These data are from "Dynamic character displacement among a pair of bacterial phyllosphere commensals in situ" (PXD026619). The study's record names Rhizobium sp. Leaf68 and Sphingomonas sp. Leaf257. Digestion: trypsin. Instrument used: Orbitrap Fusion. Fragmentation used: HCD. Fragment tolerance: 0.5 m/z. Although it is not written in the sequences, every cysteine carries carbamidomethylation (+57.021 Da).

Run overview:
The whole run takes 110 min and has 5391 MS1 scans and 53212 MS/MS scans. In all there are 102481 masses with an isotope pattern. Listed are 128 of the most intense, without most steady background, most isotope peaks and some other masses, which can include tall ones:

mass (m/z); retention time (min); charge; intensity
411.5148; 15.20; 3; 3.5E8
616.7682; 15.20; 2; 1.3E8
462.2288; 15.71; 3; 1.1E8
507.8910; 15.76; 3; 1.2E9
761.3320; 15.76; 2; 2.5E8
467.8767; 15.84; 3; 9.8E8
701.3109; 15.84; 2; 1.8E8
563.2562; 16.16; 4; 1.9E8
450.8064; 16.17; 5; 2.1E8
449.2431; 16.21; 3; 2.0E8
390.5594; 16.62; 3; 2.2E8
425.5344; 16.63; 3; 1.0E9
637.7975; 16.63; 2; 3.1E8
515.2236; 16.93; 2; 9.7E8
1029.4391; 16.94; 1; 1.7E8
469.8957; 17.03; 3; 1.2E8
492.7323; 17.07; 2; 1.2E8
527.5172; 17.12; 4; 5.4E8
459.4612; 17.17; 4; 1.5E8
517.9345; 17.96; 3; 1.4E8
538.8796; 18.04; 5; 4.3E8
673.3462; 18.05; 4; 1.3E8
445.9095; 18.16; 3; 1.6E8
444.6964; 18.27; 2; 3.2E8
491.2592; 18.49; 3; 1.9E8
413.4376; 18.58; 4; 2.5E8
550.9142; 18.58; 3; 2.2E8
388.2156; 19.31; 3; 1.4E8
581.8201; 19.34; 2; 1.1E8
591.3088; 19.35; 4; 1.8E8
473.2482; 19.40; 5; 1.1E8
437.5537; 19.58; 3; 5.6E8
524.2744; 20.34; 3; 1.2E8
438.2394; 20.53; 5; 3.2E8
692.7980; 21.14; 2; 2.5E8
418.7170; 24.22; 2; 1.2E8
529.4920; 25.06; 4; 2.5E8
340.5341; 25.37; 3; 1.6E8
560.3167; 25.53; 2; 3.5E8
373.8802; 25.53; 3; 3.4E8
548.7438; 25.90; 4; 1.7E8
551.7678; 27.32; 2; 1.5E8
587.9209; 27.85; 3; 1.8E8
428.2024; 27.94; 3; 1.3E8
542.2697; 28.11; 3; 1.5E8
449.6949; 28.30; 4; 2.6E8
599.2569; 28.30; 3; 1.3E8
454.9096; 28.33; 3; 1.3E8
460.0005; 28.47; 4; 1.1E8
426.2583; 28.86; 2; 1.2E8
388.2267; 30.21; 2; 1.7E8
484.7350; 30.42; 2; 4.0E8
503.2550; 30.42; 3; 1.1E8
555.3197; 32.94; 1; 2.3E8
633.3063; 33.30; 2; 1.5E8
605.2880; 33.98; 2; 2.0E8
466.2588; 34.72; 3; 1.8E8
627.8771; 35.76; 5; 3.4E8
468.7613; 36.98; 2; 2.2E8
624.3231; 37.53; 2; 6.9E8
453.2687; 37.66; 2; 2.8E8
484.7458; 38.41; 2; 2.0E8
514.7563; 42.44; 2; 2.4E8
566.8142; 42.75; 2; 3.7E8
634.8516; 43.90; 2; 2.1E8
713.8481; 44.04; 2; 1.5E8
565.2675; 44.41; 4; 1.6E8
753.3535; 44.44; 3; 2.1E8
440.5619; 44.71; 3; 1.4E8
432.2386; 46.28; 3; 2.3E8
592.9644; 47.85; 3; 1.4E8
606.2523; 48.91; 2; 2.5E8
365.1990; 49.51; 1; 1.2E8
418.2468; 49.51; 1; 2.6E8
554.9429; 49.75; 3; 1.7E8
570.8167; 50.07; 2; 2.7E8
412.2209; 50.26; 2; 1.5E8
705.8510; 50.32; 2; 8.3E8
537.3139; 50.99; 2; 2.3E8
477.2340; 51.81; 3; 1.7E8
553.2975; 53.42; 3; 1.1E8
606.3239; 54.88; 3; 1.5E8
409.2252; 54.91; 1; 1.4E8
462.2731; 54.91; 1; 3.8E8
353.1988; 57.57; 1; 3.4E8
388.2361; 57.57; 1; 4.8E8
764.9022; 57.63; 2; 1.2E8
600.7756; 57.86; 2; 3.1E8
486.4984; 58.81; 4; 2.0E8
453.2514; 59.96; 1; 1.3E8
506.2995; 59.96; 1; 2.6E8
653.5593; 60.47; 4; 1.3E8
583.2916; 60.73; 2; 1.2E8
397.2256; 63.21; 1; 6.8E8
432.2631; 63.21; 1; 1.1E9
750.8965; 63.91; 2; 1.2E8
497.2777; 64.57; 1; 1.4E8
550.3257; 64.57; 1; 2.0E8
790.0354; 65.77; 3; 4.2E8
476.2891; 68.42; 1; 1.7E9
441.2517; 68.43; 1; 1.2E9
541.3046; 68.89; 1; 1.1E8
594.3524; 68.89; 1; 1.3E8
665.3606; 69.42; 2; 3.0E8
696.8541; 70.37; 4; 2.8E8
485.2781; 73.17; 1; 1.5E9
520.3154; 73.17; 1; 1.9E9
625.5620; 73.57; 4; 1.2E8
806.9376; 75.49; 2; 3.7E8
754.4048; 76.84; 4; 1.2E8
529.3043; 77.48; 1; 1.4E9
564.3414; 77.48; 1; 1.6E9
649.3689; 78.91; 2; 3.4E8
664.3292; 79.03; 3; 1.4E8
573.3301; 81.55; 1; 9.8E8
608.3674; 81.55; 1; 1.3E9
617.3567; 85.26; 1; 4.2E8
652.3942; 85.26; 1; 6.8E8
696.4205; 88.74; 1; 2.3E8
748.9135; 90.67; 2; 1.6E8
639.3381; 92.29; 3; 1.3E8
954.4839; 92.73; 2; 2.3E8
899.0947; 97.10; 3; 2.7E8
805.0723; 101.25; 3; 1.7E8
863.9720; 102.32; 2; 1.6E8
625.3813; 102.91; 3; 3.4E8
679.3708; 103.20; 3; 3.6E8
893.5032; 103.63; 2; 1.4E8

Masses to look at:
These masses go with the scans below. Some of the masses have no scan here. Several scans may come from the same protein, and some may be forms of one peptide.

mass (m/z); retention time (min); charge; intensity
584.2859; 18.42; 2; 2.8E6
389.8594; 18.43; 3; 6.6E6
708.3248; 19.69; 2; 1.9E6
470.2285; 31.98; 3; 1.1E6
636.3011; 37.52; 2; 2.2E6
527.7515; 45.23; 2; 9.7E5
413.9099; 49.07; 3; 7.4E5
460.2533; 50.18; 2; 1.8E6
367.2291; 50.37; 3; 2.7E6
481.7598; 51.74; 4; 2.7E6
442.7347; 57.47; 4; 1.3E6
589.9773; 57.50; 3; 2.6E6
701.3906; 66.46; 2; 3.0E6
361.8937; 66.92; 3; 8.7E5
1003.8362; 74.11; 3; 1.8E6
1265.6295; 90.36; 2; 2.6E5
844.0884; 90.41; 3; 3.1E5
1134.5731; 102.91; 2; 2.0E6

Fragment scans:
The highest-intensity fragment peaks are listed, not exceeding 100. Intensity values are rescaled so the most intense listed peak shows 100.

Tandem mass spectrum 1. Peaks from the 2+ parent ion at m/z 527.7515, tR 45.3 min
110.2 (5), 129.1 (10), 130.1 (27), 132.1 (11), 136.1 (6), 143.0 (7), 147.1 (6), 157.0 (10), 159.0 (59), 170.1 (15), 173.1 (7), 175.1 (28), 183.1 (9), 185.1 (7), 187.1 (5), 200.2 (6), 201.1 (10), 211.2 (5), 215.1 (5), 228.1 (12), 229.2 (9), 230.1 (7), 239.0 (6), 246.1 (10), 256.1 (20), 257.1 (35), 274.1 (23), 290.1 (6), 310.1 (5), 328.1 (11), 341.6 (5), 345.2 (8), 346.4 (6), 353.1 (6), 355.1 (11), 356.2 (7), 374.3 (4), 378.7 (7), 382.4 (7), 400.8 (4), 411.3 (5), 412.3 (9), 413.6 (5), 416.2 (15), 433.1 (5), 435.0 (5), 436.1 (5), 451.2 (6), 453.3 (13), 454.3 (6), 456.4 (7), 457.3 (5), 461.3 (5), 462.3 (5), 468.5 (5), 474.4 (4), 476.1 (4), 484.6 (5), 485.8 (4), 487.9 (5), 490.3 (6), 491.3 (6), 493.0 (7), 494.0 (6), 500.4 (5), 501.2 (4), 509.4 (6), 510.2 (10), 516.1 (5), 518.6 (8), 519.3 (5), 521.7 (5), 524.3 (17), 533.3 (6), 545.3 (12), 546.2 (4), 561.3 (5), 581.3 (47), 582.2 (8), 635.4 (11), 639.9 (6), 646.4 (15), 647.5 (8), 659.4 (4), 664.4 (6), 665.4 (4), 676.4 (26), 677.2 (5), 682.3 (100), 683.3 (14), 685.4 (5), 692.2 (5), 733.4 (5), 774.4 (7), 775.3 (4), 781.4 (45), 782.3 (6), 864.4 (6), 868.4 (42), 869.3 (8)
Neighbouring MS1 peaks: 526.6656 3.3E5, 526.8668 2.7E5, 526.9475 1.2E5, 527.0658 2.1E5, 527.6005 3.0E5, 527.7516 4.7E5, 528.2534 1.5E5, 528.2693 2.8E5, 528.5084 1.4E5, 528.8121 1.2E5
Match: WSVTGAYDR
Posterior probability: 99%
Alternatives: none
From: TonB-dependent receptor (N4G62_03855, A0ABU5LMK7, Sphingomonas sanguinis)
Fragment matches: 175.1 y1; 290.1 y2; 453.3 y3; 524.3 y4; 581.3 y5; 682.3 y6; 781.4 y7; 868.4 y8; 274.1 b2; 157.0 y1-H2O; 664.4 y6-H2O; 256.1 b2-H2O; 355.1 b3-H2O; 246.1 a2; 345.2 a3; 518.6 prec-H2O^2+; 136.1 imm(Y); 582.2 y5 iso1; 683.3 y6 iso1; 782.3 y7 iso1; 869.3 y8 iso1

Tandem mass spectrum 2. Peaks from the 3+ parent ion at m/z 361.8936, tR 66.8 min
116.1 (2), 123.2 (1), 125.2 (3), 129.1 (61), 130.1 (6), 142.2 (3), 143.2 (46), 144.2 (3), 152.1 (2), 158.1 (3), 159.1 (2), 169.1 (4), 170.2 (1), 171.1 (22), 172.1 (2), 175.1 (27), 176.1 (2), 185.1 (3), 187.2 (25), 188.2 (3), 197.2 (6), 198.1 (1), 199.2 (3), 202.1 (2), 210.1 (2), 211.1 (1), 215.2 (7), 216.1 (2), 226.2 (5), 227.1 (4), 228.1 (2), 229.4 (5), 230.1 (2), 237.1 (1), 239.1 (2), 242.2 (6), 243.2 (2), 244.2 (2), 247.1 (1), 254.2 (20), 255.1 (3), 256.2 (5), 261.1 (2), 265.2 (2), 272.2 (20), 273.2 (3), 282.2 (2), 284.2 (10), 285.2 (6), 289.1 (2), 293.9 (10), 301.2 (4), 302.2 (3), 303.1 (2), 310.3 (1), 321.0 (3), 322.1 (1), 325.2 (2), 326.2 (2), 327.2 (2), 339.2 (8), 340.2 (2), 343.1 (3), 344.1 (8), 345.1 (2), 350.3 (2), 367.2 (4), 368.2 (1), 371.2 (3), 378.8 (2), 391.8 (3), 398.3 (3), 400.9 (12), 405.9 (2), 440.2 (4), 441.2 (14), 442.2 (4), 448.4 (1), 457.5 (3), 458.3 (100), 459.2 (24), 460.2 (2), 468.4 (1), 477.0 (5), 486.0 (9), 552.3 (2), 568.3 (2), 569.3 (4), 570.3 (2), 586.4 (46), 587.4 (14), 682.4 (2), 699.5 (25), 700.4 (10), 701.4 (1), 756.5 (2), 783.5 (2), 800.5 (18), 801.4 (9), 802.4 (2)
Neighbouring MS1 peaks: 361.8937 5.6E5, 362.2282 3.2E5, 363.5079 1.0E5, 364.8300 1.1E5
Match: LGLTLKPWR
Posterior probability: 95%
Alternatives: none
From: TonB-dependent receptor (N4G62_03855, A0ABU5LMK7, Sphingomonas sanguinis)
Fragment matches: 175.1 y1; 458.3 y3; 586.4 y4; 293.9 y4^2+; 699.5 y5; 350.3 y5^2+; 800.5 y6; 400.9 y6^2+; 486.0 y8^2+; 171.1 b2; 284.2 b3; 158.1 y1-NH3; 440.2 y3-H2O; 441.2 y3-NH3; 143.2 a2; 442.2 y3-NH3 iso1; 459.2 y3 iso1; 587.4 y4 iso1; 700.4 y5 iso1; 801.4 y6 iso1

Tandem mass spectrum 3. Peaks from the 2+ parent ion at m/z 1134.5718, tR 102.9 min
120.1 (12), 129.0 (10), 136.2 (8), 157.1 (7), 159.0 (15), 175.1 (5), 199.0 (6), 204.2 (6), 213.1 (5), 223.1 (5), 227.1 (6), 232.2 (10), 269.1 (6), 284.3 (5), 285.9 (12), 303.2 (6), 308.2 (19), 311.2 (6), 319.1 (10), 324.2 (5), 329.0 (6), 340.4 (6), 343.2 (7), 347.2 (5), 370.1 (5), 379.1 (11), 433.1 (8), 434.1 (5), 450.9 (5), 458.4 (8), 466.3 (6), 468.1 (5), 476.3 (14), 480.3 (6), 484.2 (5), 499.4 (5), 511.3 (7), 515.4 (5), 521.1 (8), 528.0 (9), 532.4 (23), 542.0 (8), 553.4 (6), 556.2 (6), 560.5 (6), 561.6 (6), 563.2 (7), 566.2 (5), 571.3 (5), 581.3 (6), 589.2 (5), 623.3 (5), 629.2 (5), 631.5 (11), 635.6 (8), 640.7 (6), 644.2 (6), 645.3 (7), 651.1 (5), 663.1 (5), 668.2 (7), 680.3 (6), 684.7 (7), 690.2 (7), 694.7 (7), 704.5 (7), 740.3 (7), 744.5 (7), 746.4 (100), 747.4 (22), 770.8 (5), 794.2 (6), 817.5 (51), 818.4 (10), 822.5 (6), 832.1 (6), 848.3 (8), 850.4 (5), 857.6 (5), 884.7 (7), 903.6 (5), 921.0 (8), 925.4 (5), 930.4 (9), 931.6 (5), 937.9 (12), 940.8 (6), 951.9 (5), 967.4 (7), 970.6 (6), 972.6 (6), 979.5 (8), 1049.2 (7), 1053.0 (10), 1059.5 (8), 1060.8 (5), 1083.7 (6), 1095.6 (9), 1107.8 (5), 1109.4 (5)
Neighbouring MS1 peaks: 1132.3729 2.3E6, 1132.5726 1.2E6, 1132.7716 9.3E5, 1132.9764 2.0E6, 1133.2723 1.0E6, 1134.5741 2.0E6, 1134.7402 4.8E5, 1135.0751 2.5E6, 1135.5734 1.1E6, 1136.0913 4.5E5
Match: SYGVSSVSDLLTELAPQTTSGR
Posterior probability: 99%
Alternatives: none
From: TonB-dependent receptor (N4G62_03855, A0ABU5LMK7, Sphingomonas sanguinis)
Fragment matches: 175.1 y1; 232.2 y2; 319.1 y3; 746.4 y7; 817.5 y8; 930.4 y9; 1059.5 y10; 308.2 b3; 581.3 b6; 680.3 b7; 157.1 y1-H2O; 476.3 b5-H2O; 563.2 b6-H2O; 223.1 a2; 967.4 a10; 136.2 imm(Y); 747.4 y7 iso1; 818.4 y8 iso1

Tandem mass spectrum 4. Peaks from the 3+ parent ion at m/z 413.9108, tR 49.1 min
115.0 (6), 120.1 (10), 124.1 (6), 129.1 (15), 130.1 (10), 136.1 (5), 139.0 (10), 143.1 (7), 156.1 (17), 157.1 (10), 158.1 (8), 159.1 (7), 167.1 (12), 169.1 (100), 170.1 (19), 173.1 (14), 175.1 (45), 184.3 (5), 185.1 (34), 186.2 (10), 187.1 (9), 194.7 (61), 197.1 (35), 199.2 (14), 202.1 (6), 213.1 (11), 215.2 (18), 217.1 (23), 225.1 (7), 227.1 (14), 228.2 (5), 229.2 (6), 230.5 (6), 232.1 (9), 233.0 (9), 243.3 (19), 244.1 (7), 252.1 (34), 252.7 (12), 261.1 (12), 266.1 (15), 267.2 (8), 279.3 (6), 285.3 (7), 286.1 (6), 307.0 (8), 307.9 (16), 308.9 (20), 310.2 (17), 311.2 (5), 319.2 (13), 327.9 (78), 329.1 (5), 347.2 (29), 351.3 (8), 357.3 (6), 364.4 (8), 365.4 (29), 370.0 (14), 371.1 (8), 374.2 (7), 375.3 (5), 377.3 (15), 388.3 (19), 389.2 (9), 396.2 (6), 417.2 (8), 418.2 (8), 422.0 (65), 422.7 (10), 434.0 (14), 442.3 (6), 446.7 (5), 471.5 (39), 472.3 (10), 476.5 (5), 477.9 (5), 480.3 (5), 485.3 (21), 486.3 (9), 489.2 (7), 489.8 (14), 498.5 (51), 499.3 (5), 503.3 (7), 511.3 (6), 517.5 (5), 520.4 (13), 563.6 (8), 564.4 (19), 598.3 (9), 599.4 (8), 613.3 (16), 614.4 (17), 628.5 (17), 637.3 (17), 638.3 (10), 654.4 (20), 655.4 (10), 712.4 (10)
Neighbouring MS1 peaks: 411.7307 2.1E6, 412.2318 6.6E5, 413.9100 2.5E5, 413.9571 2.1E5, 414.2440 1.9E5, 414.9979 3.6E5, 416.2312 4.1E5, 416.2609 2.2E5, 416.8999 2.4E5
Match: GGSPVILLN(deam)GRR
Posterior probability: 99%
Alternatives: none
From: TonB-dependent receptor (N4G62_03855, A0ABU5LMK7, Sphingomonas sanguinis)
Fragment matches: 175.1 y1; 388.3 y3; 194.7 y3^2+; 503.3 y4; 252.1 y4^2+; 365.4 y6^2+; 422.0 y7^2+; 471.5 y8^2+; 563.6 y10^2+; 115.0 b2; 202.1 b3; 511.3 b6

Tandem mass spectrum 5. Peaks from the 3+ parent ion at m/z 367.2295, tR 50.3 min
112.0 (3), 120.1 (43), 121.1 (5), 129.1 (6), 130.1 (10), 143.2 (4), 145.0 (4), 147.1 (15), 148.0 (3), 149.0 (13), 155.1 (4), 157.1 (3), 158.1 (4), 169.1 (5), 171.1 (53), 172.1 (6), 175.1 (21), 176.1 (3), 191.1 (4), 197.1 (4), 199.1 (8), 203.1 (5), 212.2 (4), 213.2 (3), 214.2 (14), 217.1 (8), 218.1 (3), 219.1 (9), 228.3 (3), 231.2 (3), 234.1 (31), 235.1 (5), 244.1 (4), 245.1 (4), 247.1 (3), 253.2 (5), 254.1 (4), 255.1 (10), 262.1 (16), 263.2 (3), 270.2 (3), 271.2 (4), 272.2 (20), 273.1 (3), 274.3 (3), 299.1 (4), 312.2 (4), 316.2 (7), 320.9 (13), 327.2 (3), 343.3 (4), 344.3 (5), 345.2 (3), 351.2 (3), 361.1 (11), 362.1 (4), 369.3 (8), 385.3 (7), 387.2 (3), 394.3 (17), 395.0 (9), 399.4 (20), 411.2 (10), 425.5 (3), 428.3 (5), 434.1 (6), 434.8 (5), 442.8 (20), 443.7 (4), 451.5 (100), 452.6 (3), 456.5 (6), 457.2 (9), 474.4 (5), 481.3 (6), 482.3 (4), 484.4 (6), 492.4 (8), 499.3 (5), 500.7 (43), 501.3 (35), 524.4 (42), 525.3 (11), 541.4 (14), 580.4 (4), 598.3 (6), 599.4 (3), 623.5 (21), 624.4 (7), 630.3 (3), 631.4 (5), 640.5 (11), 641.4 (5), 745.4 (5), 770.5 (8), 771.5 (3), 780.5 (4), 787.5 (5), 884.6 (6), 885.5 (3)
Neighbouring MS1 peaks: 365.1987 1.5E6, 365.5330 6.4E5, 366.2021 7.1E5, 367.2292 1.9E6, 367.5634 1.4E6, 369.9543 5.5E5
Match: VVNFVLRPR
Posterior probability: 99%
Alternatives: none
From: TonB-dependent receptor (N4G62_03855, A0ABU5LMK7, Sphingomonas sanguinis)
Fragment matches: 175.1 y1; 272.2 y2; 428.3 y3; 541.4 y4; 640.5 y5; 320.9 y5^2+; 787.5 y6; 394.3 y6^2+; 451.5 y7^2+; 500.7 y8^2+; 199.1 b2; 255.1 y2-NH3; 411.2 y3-NH3; 623.5 y5-NH3; 171.1 a2; 120.1 imm(F); 624.4 y5-NH3 iso1; 641.4 y5 iso1

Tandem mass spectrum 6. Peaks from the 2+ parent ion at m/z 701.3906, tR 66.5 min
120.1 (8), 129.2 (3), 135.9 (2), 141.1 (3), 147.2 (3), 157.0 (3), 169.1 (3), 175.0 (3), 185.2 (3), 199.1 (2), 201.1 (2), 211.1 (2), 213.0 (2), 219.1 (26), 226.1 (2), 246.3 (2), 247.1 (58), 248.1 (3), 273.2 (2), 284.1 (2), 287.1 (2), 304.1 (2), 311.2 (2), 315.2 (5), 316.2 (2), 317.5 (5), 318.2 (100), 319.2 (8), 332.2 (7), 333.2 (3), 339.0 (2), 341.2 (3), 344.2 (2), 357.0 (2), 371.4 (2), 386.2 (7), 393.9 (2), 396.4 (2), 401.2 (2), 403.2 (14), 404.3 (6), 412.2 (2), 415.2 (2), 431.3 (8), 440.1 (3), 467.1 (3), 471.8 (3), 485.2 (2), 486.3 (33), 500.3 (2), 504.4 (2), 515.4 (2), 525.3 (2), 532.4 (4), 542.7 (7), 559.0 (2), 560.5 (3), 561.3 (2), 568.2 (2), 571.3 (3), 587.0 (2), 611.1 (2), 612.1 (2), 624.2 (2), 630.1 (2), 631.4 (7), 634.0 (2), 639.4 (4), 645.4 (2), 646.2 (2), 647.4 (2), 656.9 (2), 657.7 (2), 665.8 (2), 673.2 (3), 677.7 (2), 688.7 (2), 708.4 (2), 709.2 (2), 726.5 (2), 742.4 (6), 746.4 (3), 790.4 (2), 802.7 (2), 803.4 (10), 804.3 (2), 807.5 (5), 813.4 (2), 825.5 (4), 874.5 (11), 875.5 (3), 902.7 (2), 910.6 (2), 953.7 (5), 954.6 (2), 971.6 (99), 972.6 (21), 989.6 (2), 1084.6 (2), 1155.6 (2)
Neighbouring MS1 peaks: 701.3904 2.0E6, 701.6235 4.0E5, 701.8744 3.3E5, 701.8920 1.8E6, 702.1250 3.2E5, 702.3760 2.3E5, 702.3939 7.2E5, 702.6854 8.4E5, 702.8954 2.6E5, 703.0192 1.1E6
Match: VFALPAGDVQASVK
Posterior probability: 99%
Alternatives: none
From: TonB-dependent receptor (N4G62_03855, A0ABU5LMK7, Sphingomonas sanguinis)
Fragment matches: 147.2 y1; 246.3 y2; 404.3 y4; 532.4 y5; 631.4 y6; 746.4 y7; 803.4 y8; 874.5 y9; 971.6 y10; 486.3 y10^2+; 1084.6 y11; 1155.6 y12; 247.1 b2; 318.2 b3; 431.3 b4; 129.2 y1-H2O; 315.2 y3-H2O; 386.2 y4-H2O; 219.1 a2; 403.2 a4; 500.3 a5; 571.3 a6; 120.1 imm(F); 804.3 y8 iso1; 875.5 y9 iso1; 972.6 y10 iso1

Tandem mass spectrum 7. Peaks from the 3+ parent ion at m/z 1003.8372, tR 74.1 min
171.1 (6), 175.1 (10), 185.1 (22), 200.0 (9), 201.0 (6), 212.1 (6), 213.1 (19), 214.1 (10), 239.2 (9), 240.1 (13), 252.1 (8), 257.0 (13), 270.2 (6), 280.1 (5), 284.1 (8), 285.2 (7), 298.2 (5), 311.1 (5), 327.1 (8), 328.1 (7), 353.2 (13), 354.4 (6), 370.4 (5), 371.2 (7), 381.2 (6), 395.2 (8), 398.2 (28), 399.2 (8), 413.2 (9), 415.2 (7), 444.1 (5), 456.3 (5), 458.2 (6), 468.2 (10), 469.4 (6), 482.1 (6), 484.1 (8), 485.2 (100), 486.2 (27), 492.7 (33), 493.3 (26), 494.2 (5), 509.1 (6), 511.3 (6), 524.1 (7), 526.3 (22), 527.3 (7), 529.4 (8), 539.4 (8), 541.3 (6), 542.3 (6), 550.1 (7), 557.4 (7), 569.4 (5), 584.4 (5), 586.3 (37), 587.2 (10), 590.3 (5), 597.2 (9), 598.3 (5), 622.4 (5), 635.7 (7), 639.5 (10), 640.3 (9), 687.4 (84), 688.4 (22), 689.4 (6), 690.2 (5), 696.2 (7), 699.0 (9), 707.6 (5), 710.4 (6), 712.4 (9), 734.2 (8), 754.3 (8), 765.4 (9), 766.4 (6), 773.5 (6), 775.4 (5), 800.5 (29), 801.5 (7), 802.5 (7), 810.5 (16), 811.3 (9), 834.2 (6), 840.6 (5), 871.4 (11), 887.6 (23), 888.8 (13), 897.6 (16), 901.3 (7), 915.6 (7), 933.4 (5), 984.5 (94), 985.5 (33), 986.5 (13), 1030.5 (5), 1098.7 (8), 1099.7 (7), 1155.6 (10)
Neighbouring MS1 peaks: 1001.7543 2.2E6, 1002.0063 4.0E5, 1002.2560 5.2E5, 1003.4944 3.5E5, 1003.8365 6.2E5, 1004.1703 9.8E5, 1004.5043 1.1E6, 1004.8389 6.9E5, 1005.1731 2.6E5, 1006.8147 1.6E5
Match: VIASWTDQEDAPTAQQLGNPSITTPNVR
Posterior probability: 99%
Alternatives: none
From: TonB-dependent receptor (N4G62_03855, A0ABU5LMK7, Sphingomonas sanguinis)
Fragment matches: 175.1 y1; 485.2 y4; 586.3 y5; 687.4 y6; 800.5 y7; 887.6 y8; 984.5 y9; 492.7 y9^2+; 1098.7 y10; 1155.6 y11; 699.0 y13^2+; 897.6 y17^2+; 213.1 b2; 284.1 b3; 557.4 b5; 773.5 b7; 1030.5 b9; 871.4 b16^2+; 468.2 y4-NH3; 353.2 b4-H2O; 539.4 b5-H2O; 185.1 a2; 486.2 y4 iso1; 587.2 y5 iso1; 688.4 y6 iso1; 801.5 y7 iso1; 985.5 y9 iso1

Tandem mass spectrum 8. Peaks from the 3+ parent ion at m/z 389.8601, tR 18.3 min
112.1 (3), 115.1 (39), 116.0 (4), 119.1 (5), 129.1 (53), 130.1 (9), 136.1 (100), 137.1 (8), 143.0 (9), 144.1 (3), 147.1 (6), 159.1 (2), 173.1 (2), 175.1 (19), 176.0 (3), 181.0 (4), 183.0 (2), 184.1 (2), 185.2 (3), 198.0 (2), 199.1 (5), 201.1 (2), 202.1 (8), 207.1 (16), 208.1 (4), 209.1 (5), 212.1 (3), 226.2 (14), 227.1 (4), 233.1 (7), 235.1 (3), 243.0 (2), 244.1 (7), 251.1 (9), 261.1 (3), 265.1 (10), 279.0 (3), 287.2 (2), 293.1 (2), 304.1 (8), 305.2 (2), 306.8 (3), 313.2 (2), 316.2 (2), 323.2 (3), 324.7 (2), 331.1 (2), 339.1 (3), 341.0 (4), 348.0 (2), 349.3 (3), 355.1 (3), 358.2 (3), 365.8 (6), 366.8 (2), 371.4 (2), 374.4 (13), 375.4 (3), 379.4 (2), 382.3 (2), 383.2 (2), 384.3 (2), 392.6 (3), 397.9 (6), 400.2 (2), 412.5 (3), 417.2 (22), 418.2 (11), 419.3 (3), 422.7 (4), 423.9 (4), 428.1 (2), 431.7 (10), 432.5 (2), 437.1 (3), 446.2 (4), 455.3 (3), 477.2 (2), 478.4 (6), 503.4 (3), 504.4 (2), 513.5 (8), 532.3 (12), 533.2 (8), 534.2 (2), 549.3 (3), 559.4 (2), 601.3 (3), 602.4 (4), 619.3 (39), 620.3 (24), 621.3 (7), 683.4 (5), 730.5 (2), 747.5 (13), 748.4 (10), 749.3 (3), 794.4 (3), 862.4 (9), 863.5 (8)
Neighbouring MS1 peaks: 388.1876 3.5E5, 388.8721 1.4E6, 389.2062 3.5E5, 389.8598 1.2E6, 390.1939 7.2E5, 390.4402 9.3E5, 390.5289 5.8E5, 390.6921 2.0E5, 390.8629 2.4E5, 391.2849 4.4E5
Match: AAYDKSDLER
Posterior probability: 99%
Alternatives: none
From: Ribosome-recycling factor (frr, A0A147I209, Sphingomonas sanguinis)
Fragment matches: 175.1 y1; 417.2 y3; 532.3 y4; 619.3 y5; 747.5 y6; 374.4 y6^2+; 862.4 y7; 431.7 y7^2+; 143.0 b2; 549.3 b5; 115.1 a2; 136.1 imm(Y)

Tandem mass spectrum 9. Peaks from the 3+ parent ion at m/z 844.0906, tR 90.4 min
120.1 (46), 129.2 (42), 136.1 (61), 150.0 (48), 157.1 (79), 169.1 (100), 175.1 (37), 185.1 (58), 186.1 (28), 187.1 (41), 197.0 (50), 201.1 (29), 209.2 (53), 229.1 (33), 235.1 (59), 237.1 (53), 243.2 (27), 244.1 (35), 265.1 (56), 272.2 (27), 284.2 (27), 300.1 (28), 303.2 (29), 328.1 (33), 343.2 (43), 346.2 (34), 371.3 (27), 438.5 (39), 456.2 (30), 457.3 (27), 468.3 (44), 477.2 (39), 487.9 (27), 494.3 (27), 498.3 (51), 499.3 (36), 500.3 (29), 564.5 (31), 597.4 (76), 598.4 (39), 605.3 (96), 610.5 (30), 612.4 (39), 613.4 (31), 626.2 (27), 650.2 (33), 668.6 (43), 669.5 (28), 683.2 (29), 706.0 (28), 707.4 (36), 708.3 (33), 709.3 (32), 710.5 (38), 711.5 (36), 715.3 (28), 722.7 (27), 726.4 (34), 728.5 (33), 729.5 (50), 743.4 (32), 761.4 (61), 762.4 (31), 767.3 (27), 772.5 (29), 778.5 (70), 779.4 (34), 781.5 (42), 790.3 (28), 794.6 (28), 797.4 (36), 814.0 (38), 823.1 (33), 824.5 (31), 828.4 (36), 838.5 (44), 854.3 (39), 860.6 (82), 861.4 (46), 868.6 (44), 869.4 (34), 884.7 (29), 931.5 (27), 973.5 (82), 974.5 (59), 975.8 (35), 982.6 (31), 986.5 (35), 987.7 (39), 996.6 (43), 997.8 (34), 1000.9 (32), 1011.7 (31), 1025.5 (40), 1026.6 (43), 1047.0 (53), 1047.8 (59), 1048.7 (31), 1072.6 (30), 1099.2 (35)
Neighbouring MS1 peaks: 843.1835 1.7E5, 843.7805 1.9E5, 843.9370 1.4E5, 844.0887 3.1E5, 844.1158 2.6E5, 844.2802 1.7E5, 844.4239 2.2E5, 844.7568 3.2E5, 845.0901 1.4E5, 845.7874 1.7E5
Match: YALEQPEGVDINEVIVRPTAADM
Posterior probability: 95%
Alternatives: none
From: SDR family oxidoreductase (N4G62_13905, A0ABU5LT63, Sphingomonas sanguinis)
Fragment matches: 150.0 y1; 265.1 y2; 761.4 y7; 860.6 y8; 973.5 y9; 1072.6 y10; 715.3 y13^2+; 772.5 y14^2+; 235.1 b2; 477.2 b4; 303.2 b5^2+; 494.3 b9^2+; 706.0 y13-H2O^2+; 605.3 y6 or b5; 136.1 imm(Y); 762.4 y7 iso1; 861.4 y8 iso1; 974.5 y9 iso1

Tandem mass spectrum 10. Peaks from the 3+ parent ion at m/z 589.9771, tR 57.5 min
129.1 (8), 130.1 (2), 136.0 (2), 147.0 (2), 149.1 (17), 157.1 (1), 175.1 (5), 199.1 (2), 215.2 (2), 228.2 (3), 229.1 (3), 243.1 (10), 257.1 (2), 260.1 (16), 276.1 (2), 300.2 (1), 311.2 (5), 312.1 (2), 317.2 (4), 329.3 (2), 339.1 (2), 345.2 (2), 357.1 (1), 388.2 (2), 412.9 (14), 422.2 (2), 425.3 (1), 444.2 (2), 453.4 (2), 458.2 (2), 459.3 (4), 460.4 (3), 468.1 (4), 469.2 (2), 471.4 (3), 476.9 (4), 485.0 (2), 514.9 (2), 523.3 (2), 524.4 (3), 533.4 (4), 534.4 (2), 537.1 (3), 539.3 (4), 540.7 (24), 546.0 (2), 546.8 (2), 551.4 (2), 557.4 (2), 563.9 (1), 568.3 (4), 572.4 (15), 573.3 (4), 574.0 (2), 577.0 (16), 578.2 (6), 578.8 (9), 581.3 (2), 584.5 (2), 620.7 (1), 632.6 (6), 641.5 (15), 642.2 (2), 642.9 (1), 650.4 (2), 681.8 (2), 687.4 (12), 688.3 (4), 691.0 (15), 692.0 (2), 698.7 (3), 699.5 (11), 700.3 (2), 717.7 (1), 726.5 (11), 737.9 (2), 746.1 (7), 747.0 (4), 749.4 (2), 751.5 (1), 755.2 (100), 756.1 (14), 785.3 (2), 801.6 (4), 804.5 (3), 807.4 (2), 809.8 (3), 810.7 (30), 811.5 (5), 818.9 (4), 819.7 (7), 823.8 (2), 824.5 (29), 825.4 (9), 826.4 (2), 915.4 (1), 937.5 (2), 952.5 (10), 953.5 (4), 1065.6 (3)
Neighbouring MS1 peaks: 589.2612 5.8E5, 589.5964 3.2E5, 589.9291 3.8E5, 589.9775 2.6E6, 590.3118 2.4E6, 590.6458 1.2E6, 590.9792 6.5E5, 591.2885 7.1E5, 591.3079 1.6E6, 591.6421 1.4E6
Match: MQGAVESLKHDLNGLR
Posterior probability: 99%
Alternatives: none
From: Ribosome-recycling factor (frr, A0A147I209, Sphingomonas sanguinis)
Fragment matches: 175.1 y1; 345.2 y3; 459.3 y4; 572.4 y5; 687.4 y6; 824.5 y7; 412.9 y7^2+; 952.5 y8; 476.9 y8^2+; 1065.6 y9; 533.4 y9^2+; 577.0 y10^2+; 641.5 y11^2+; 691.0 y12^2+; 726.5 y13^2+; 755.2 y14^2+; 818.9 y15^2+; 260.1 b2; 317.2 b3; 810.7 y15-NH3^2+; 243.1 b2-NH3; 573.3 y5 iso1; 688.3 y6 iso1; 825.4 y7 iso1; 953.5 y8 iso1

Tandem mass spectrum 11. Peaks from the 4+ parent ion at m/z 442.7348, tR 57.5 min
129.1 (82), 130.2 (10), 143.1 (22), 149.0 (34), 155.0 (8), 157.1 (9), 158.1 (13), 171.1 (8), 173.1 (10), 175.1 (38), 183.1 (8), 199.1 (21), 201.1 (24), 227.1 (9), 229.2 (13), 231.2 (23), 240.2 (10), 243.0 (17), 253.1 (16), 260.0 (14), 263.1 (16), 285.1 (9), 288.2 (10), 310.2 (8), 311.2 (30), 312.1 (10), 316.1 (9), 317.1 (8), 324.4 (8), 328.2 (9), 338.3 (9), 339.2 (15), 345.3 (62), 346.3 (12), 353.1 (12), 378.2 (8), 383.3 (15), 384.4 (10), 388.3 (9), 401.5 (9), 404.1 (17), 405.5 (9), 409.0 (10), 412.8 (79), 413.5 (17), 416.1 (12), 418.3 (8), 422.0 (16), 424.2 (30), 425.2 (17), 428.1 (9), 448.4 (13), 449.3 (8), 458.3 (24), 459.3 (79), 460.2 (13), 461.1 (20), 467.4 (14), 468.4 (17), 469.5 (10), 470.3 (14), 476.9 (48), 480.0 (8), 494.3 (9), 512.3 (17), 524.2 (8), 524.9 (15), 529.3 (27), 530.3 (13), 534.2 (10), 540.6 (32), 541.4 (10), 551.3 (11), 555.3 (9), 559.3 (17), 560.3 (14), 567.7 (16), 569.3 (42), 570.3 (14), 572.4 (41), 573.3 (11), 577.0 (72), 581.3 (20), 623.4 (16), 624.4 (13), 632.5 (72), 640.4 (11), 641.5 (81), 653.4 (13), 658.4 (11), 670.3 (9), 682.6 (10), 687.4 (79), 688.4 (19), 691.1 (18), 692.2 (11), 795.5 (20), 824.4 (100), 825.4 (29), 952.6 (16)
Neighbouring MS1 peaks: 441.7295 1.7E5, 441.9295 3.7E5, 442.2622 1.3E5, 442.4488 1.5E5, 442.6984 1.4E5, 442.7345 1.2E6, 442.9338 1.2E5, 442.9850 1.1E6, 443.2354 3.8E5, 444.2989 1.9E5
Same neutral mass as scan 10, at another charge and at about the same time. The peaks in common include that scan's y6, y7, y7^2+, y8, y8^2+, y10^2+, y11^2+ and y12^2+.
Match: MQGAVESLKHDLNGLR
Posterior probability: 99%
Alternatives: none
From: Ribosome-recycling factor (frr, A0A147I209, Sphingomonas sanguinis)
Fragment matches: 175.1 y1; 288.2 y2; 345.3 y3; 459.3 y4; 572.4 y5; 687.4 y6; 824.4 y7; 412.8 y7^2+; 952.6 y8; 476.9 y8^2+; 577.0 y10^2+; 641.5 y11^2+; 691.1 y12^2+; 388.3 b4; 158.1 y1-NH3; 328.2 y3-NH3; 555.3 y5-NH3; 670.3 y6-NH3; 460.2 y4 iso1; 573.3 y5 iso1; 688.4 y6 iso1; 825.4 y7 iso1

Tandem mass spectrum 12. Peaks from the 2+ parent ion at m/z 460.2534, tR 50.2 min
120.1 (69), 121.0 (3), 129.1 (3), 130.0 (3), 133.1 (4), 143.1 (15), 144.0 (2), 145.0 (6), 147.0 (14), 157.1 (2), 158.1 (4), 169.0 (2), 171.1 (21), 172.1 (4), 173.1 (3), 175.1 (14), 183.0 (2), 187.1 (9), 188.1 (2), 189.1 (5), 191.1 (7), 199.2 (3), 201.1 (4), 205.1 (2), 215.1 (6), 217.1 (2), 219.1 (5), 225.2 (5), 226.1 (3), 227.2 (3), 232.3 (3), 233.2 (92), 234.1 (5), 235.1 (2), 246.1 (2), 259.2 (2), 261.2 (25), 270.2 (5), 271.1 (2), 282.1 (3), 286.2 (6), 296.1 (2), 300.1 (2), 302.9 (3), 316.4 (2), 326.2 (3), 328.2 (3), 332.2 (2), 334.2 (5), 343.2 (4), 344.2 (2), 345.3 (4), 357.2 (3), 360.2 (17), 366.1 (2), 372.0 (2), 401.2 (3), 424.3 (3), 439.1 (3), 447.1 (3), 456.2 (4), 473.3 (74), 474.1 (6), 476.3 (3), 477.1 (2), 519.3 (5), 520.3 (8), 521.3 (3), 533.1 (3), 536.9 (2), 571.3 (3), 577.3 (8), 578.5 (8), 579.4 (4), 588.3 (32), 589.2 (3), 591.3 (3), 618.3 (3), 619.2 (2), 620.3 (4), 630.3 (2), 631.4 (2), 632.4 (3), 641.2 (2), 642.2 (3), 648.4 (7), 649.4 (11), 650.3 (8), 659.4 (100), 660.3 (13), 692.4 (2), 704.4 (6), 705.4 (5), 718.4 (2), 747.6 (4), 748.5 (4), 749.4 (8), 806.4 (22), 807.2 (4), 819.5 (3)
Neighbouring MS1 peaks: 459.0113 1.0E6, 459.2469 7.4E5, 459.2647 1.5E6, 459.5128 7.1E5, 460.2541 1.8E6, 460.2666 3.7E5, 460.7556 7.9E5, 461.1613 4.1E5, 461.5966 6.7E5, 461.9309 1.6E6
Match: LFADLGQR
Posterior probability: 99%
Alternatives: none
From: TonB-dependent receptor (N4G62_03855, A0ABU5LMK7, Sphingomonas sanguinis)
Fragment matches: 175.1 y1; 360.2 y3; 473.3 y4; 588.3 y5; 659.4 y6; 806.4 y7; 261.2 b2; 332.2 b3; 158.1 y1-NH3; 456.2 y4-NH3; 233.2 a2; 120.1 imm(F); 474.1 y4 iso1; 589.2 y5 iso1; 660.3 y6 iso1

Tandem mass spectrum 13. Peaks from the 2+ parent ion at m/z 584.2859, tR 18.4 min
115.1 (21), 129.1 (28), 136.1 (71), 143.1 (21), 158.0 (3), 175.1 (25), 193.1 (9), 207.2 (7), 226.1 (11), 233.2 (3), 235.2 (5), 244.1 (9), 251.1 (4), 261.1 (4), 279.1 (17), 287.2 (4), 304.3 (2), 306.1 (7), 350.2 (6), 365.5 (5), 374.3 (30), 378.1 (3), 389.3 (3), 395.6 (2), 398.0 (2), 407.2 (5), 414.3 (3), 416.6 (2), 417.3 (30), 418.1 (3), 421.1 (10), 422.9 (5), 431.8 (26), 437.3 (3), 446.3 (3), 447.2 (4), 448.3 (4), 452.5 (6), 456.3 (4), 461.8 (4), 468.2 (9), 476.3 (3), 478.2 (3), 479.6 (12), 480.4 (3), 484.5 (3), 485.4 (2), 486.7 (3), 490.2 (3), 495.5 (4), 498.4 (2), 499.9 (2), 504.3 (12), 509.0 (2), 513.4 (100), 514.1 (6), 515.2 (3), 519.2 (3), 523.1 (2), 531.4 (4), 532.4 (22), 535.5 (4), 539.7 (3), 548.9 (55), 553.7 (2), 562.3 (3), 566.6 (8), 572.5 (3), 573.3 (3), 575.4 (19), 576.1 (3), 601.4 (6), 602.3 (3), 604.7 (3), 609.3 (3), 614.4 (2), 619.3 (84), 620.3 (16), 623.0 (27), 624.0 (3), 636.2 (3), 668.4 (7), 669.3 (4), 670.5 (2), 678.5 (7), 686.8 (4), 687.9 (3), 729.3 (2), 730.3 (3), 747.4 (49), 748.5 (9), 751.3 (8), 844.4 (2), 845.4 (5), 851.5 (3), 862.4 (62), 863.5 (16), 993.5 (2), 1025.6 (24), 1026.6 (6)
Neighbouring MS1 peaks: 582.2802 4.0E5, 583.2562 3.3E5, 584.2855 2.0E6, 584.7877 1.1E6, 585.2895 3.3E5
Same neutral mass as scan 8, in a different charge state and at about the same time. Recurring here: that scan's y1, y3, y4, y5, y6, y6^2+, y7 and y7^2+.
Match: AAYDKSDLER
Posterior probability: 99%
Alternatives: none
From: Ribosome-recycling factor (frr, A0A147I209, Sphingomonas sanguinis)
Fragment matches: 175.1 y1; 304.3 y2; 417.3 y3; 532.4 y4; 619.3 y5; 747.4 y6; 374.3 y6^2+; 862.4 y7; 431.8 y7^2+; 1025.6 y8; 513.4 y8^2+; 548.9 y9^2+; 143.1 b2; 306.1 b3; 421.1 b4; 751.3 b7; 993.5 b9; 601.4 y5-H2O; 844.4 y7-H2O; 845.4 y7-NH3; 504.3 y8-H2O^2+; 115.1 a2; 575.4 prec-H2O^2+; 136.1 imm(Y); 418.1 y3 iso1; 620.3 y5 iso1; 748.5 y6 iso1; 863.5 y7 iso1; 1026.6 y8 iso1

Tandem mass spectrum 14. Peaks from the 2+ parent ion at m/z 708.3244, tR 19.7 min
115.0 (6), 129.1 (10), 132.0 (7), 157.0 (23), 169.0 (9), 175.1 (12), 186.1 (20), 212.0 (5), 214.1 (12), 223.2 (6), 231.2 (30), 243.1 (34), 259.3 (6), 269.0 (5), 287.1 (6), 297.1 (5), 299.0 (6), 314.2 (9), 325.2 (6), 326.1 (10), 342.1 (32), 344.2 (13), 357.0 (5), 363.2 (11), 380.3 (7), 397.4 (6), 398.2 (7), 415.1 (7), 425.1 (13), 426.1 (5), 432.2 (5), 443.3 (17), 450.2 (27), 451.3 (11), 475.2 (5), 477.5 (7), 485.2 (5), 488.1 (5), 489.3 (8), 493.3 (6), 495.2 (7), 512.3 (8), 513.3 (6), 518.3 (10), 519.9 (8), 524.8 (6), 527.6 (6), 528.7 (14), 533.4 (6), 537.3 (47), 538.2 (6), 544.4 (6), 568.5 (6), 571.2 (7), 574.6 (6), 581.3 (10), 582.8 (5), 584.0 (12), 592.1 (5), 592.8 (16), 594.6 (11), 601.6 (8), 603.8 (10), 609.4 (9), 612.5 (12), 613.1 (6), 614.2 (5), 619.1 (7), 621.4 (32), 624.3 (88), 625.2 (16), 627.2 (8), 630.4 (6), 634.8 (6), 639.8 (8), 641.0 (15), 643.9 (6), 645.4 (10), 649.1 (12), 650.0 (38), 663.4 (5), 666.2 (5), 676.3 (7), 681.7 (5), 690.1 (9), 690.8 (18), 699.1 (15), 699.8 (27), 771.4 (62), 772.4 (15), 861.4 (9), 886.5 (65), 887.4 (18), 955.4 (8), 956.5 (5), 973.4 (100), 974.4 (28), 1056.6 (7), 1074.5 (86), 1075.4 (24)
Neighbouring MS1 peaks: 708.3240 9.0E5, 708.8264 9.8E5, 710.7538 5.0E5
Match: VGGQTSDFSSSSTR
Posterior probability: 99%
Alternatives: none
From: TonB-dependent receptor (N4G62_03855, A0ABU5LMK7, Sphingomonas sanguinis)
Fragment matches: 175.1 y1; 363.2 y3; 450.2 y4; 537.3 y5; 624.3 y6; 771.4 y7; 886.5 y8; 973.4 y9; 1074.5 y10; 157.0 b2; 214.1 b3; 342.1 b4; 443.3 b5; 645.4 b7; 432.2 y4-H2O; 955.4 y9-H2O; 325.2 b4-NH3; 425.1 b5-H2O; 512.3 b6-H2O; 627.2 b7-H2O; 861.4 b9-H2O; 129.1 a2; 186.1 a3; 314.2 a4; 415.1 a5; 451.3 y4 iso1; 538.2 y5 iso1; 625.2 y6 iso1; 772.4 y7 iso1; 887.4 y8 iso1; 956.5 y9-H2O iso1; 974.4 y9 iso1; 1075.4 y10 iso1

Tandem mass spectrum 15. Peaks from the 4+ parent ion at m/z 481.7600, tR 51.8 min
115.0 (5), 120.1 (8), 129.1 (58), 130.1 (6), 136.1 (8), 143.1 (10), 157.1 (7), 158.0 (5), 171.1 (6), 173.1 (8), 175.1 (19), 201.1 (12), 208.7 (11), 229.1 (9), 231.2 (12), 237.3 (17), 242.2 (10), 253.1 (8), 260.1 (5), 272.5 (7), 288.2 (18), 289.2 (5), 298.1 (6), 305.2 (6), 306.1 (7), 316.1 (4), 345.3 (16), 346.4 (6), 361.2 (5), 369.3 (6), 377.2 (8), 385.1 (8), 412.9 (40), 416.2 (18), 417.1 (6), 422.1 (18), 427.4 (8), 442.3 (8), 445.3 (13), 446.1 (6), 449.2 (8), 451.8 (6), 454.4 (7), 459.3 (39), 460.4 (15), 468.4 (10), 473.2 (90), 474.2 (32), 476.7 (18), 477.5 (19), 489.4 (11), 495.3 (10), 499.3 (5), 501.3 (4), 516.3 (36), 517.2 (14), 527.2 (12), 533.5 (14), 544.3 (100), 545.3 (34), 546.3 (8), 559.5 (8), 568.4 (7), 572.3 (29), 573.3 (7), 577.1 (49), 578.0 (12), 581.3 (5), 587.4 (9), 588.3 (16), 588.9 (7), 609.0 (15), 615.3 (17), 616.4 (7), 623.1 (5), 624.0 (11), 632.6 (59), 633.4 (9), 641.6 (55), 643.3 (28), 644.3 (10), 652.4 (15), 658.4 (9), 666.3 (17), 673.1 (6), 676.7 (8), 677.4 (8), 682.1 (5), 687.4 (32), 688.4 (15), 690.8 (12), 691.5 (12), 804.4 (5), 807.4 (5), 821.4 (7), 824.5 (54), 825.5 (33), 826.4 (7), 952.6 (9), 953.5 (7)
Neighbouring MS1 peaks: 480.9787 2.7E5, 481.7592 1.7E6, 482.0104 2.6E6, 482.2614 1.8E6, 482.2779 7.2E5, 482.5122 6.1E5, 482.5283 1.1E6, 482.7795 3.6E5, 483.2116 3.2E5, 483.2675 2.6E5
Compared with scan 11, this peptide measures about 156.10 Da heavier. Shared peaks include that scan's y5, y6, y7, y7^2+, y8, y8^2+, y10^2+ and y11^2+. Moved by the same mass: that scan's b4 to 544.3 (b5 here).
Match: RMQGAVESLKHDLNGLR
Posterior probability: 99%
Alternatives: none
From: Ribosome-recycling factor (frr, A0A147I209, Sphingomonas sanguinis)
Fragment matches: 175.1 y1; 345.3 y3; 173.1 y3^2+; 459.3 y4; 572.3 y5; 687.4 y6; 824.5 y7; 412.9 y7^2+; 952.6 y8; 476.7 y8^2+; 533.5 y9^2+; 577.1 y10^2+; 641.6 y11^2+; 416.2 b3; 208.7 b3^2+; 473.2 b4; 237.3 b4^2+; 544.3 b5; 643.3 b6; 157.1 y1-H2O; 442.3 y4-NH3; 129.1 a1; 260.1 a2; 445.3 a4; 516.3 a5; 288.2 b2 or y2; 527.2 b5-NH3 or b14^3+; 417.1 b3 iso1; 460.4 y4 iso1; 474.2 b4 iso1; 545.3 b5 iso1; 573.3 y5 iso1; 644.3 b6 iso1; 688.4 y6 iso1; 825.5 y7 iso1; 953.5 y8 iso1

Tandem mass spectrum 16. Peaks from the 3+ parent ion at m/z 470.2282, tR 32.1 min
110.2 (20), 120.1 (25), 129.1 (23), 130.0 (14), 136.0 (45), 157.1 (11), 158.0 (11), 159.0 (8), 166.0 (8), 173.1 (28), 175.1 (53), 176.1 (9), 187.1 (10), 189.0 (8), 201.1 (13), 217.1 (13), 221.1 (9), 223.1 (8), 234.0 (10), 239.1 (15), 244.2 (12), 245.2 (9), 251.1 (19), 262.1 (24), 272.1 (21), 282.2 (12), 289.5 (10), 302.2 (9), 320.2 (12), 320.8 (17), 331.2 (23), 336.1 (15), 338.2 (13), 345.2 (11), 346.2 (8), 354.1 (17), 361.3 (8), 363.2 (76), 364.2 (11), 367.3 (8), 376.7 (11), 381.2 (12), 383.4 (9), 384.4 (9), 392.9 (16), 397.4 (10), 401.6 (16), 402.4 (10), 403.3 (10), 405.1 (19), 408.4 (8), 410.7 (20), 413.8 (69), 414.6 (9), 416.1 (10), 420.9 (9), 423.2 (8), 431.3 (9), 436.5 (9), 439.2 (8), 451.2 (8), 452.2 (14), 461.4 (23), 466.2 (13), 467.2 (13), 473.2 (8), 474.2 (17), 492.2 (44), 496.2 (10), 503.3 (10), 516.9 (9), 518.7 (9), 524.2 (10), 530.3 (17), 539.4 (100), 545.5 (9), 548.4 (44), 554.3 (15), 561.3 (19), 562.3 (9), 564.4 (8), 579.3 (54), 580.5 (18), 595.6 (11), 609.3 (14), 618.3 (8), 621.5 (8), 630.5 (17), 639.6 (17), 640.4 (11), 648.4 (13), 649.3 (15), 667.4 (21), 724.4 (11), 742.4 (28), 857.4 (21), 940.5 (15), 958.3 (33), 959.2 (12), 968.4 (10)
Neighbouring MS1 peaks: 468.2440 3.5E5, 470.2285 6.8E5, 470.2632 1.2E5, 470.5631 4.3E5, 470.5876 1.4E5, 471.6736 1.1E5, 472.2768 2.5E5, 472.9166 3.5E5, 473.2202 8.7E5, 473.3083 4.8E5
Match: LSIHTDYSETSR
Posterior probability: 99%
Alternatives: none
From: a variant or close relative of TonB-dependent receptor (N4G62_03855, A0ABU5LMK7, Sphingomonas sanguinis)
Fragment matches: 175.1 y1; 262.1 y2; 363.2 y3; 492.2 y4; 579.3 y5; 742.4 y6; 857.4 y7; 958.3 y8; 548.4 y9^2+; 648.4 y11^2+; 201.1 b2; 451.2 b4; 667.4 b6; 157.1 y1-H2O; 244.2 y2-H2O; 345.2 y3-H2O; 474.2 y4-H2O; 539.4 y9-H2O^2+; 423.2 a4; 136.0 imm(Y); 364.2 y3 iso1; 580.5 y5 iso1; 959.2 y8 iso1

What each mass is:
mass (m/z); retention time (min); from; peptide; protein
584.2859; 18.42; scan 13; AAYDKSDLER; frr
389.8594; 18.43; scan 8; AAYDKSDLER; frr
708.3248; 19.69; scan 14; VGGQTSDFSSSSTR; TonB-dependent receptor (A0ABU5LMK7)
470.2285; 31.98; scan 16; LSIHTDYSETSR; a variant or close relative of TonB-dependent receptor (A0ABU5LMK7)
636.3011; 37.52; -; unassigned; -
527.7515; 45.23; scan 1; WSVTGAYDR; TonB-dependent receptor (A0ABU5LMK7)
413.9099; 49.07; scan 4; GGSPVILLN(deam)GRR; TonB-dependent receptor (A0ABU5LMK7)
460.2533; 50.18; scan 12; LFADLGQR; TonB-dependent receptor (A0ABU5LMK7)
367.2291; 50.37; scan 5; VVNFVLRPR; TonB-dependent receptor (A0ABU5LMK7)
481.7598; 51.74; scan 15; RMQGAVESLKHDLNGLR; frr
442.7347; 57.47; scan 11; MQGAVESLKHDLNGLR; frr
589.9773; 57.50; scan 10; MQGAVESLKHDLNGLR; frr
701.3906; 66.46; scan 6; VFALPAGDVQASVK; TonB-dependent receptor (A0ABU5LMK7)
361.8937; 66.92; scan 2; LGLTLKPWR; TonB-dependent receptor (A0ABU5LMK7)
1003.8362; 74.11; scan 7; VIASWTDQEDAPTAQQLGNPSITTPNVR; TonB-dependent receptor (A0ABU5LMK7)
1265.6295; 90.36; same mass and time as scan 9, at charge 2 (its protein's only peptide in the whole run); YALEQPEGVDINEVIVRPTAADM; SDR family oxidoreductase (A0ABU5LT63) (rests on one peptide)
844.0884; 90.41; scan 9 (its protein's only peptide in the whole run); YALEQPEGVDINEVIVRPTAADM; SDR family oxidoreductase (A0ABU5LT63) (rests on one peptide)
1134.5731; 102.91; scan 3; SYGVSSVSDLLTELAPQTTSGR; TonB-dependent receptor (A0ABU5LMK7)

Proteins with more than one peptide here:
- Scans 1, 2, 3, 4, 5, 6, 7, 12, 14 and 16: 10 peptides of TonB-dependent receptor (N4G62_03855, A0ABU5LMK7, Sphingomonas sanguinis) or of its close relatives.
- Scans 8, 10, 11, 13 and 15: 3 peptides of Ribosome-recycling factor (frr, A0A147I209, Sphingomonas sanguinis). These scans cover residues 2-28 of its 185 residues.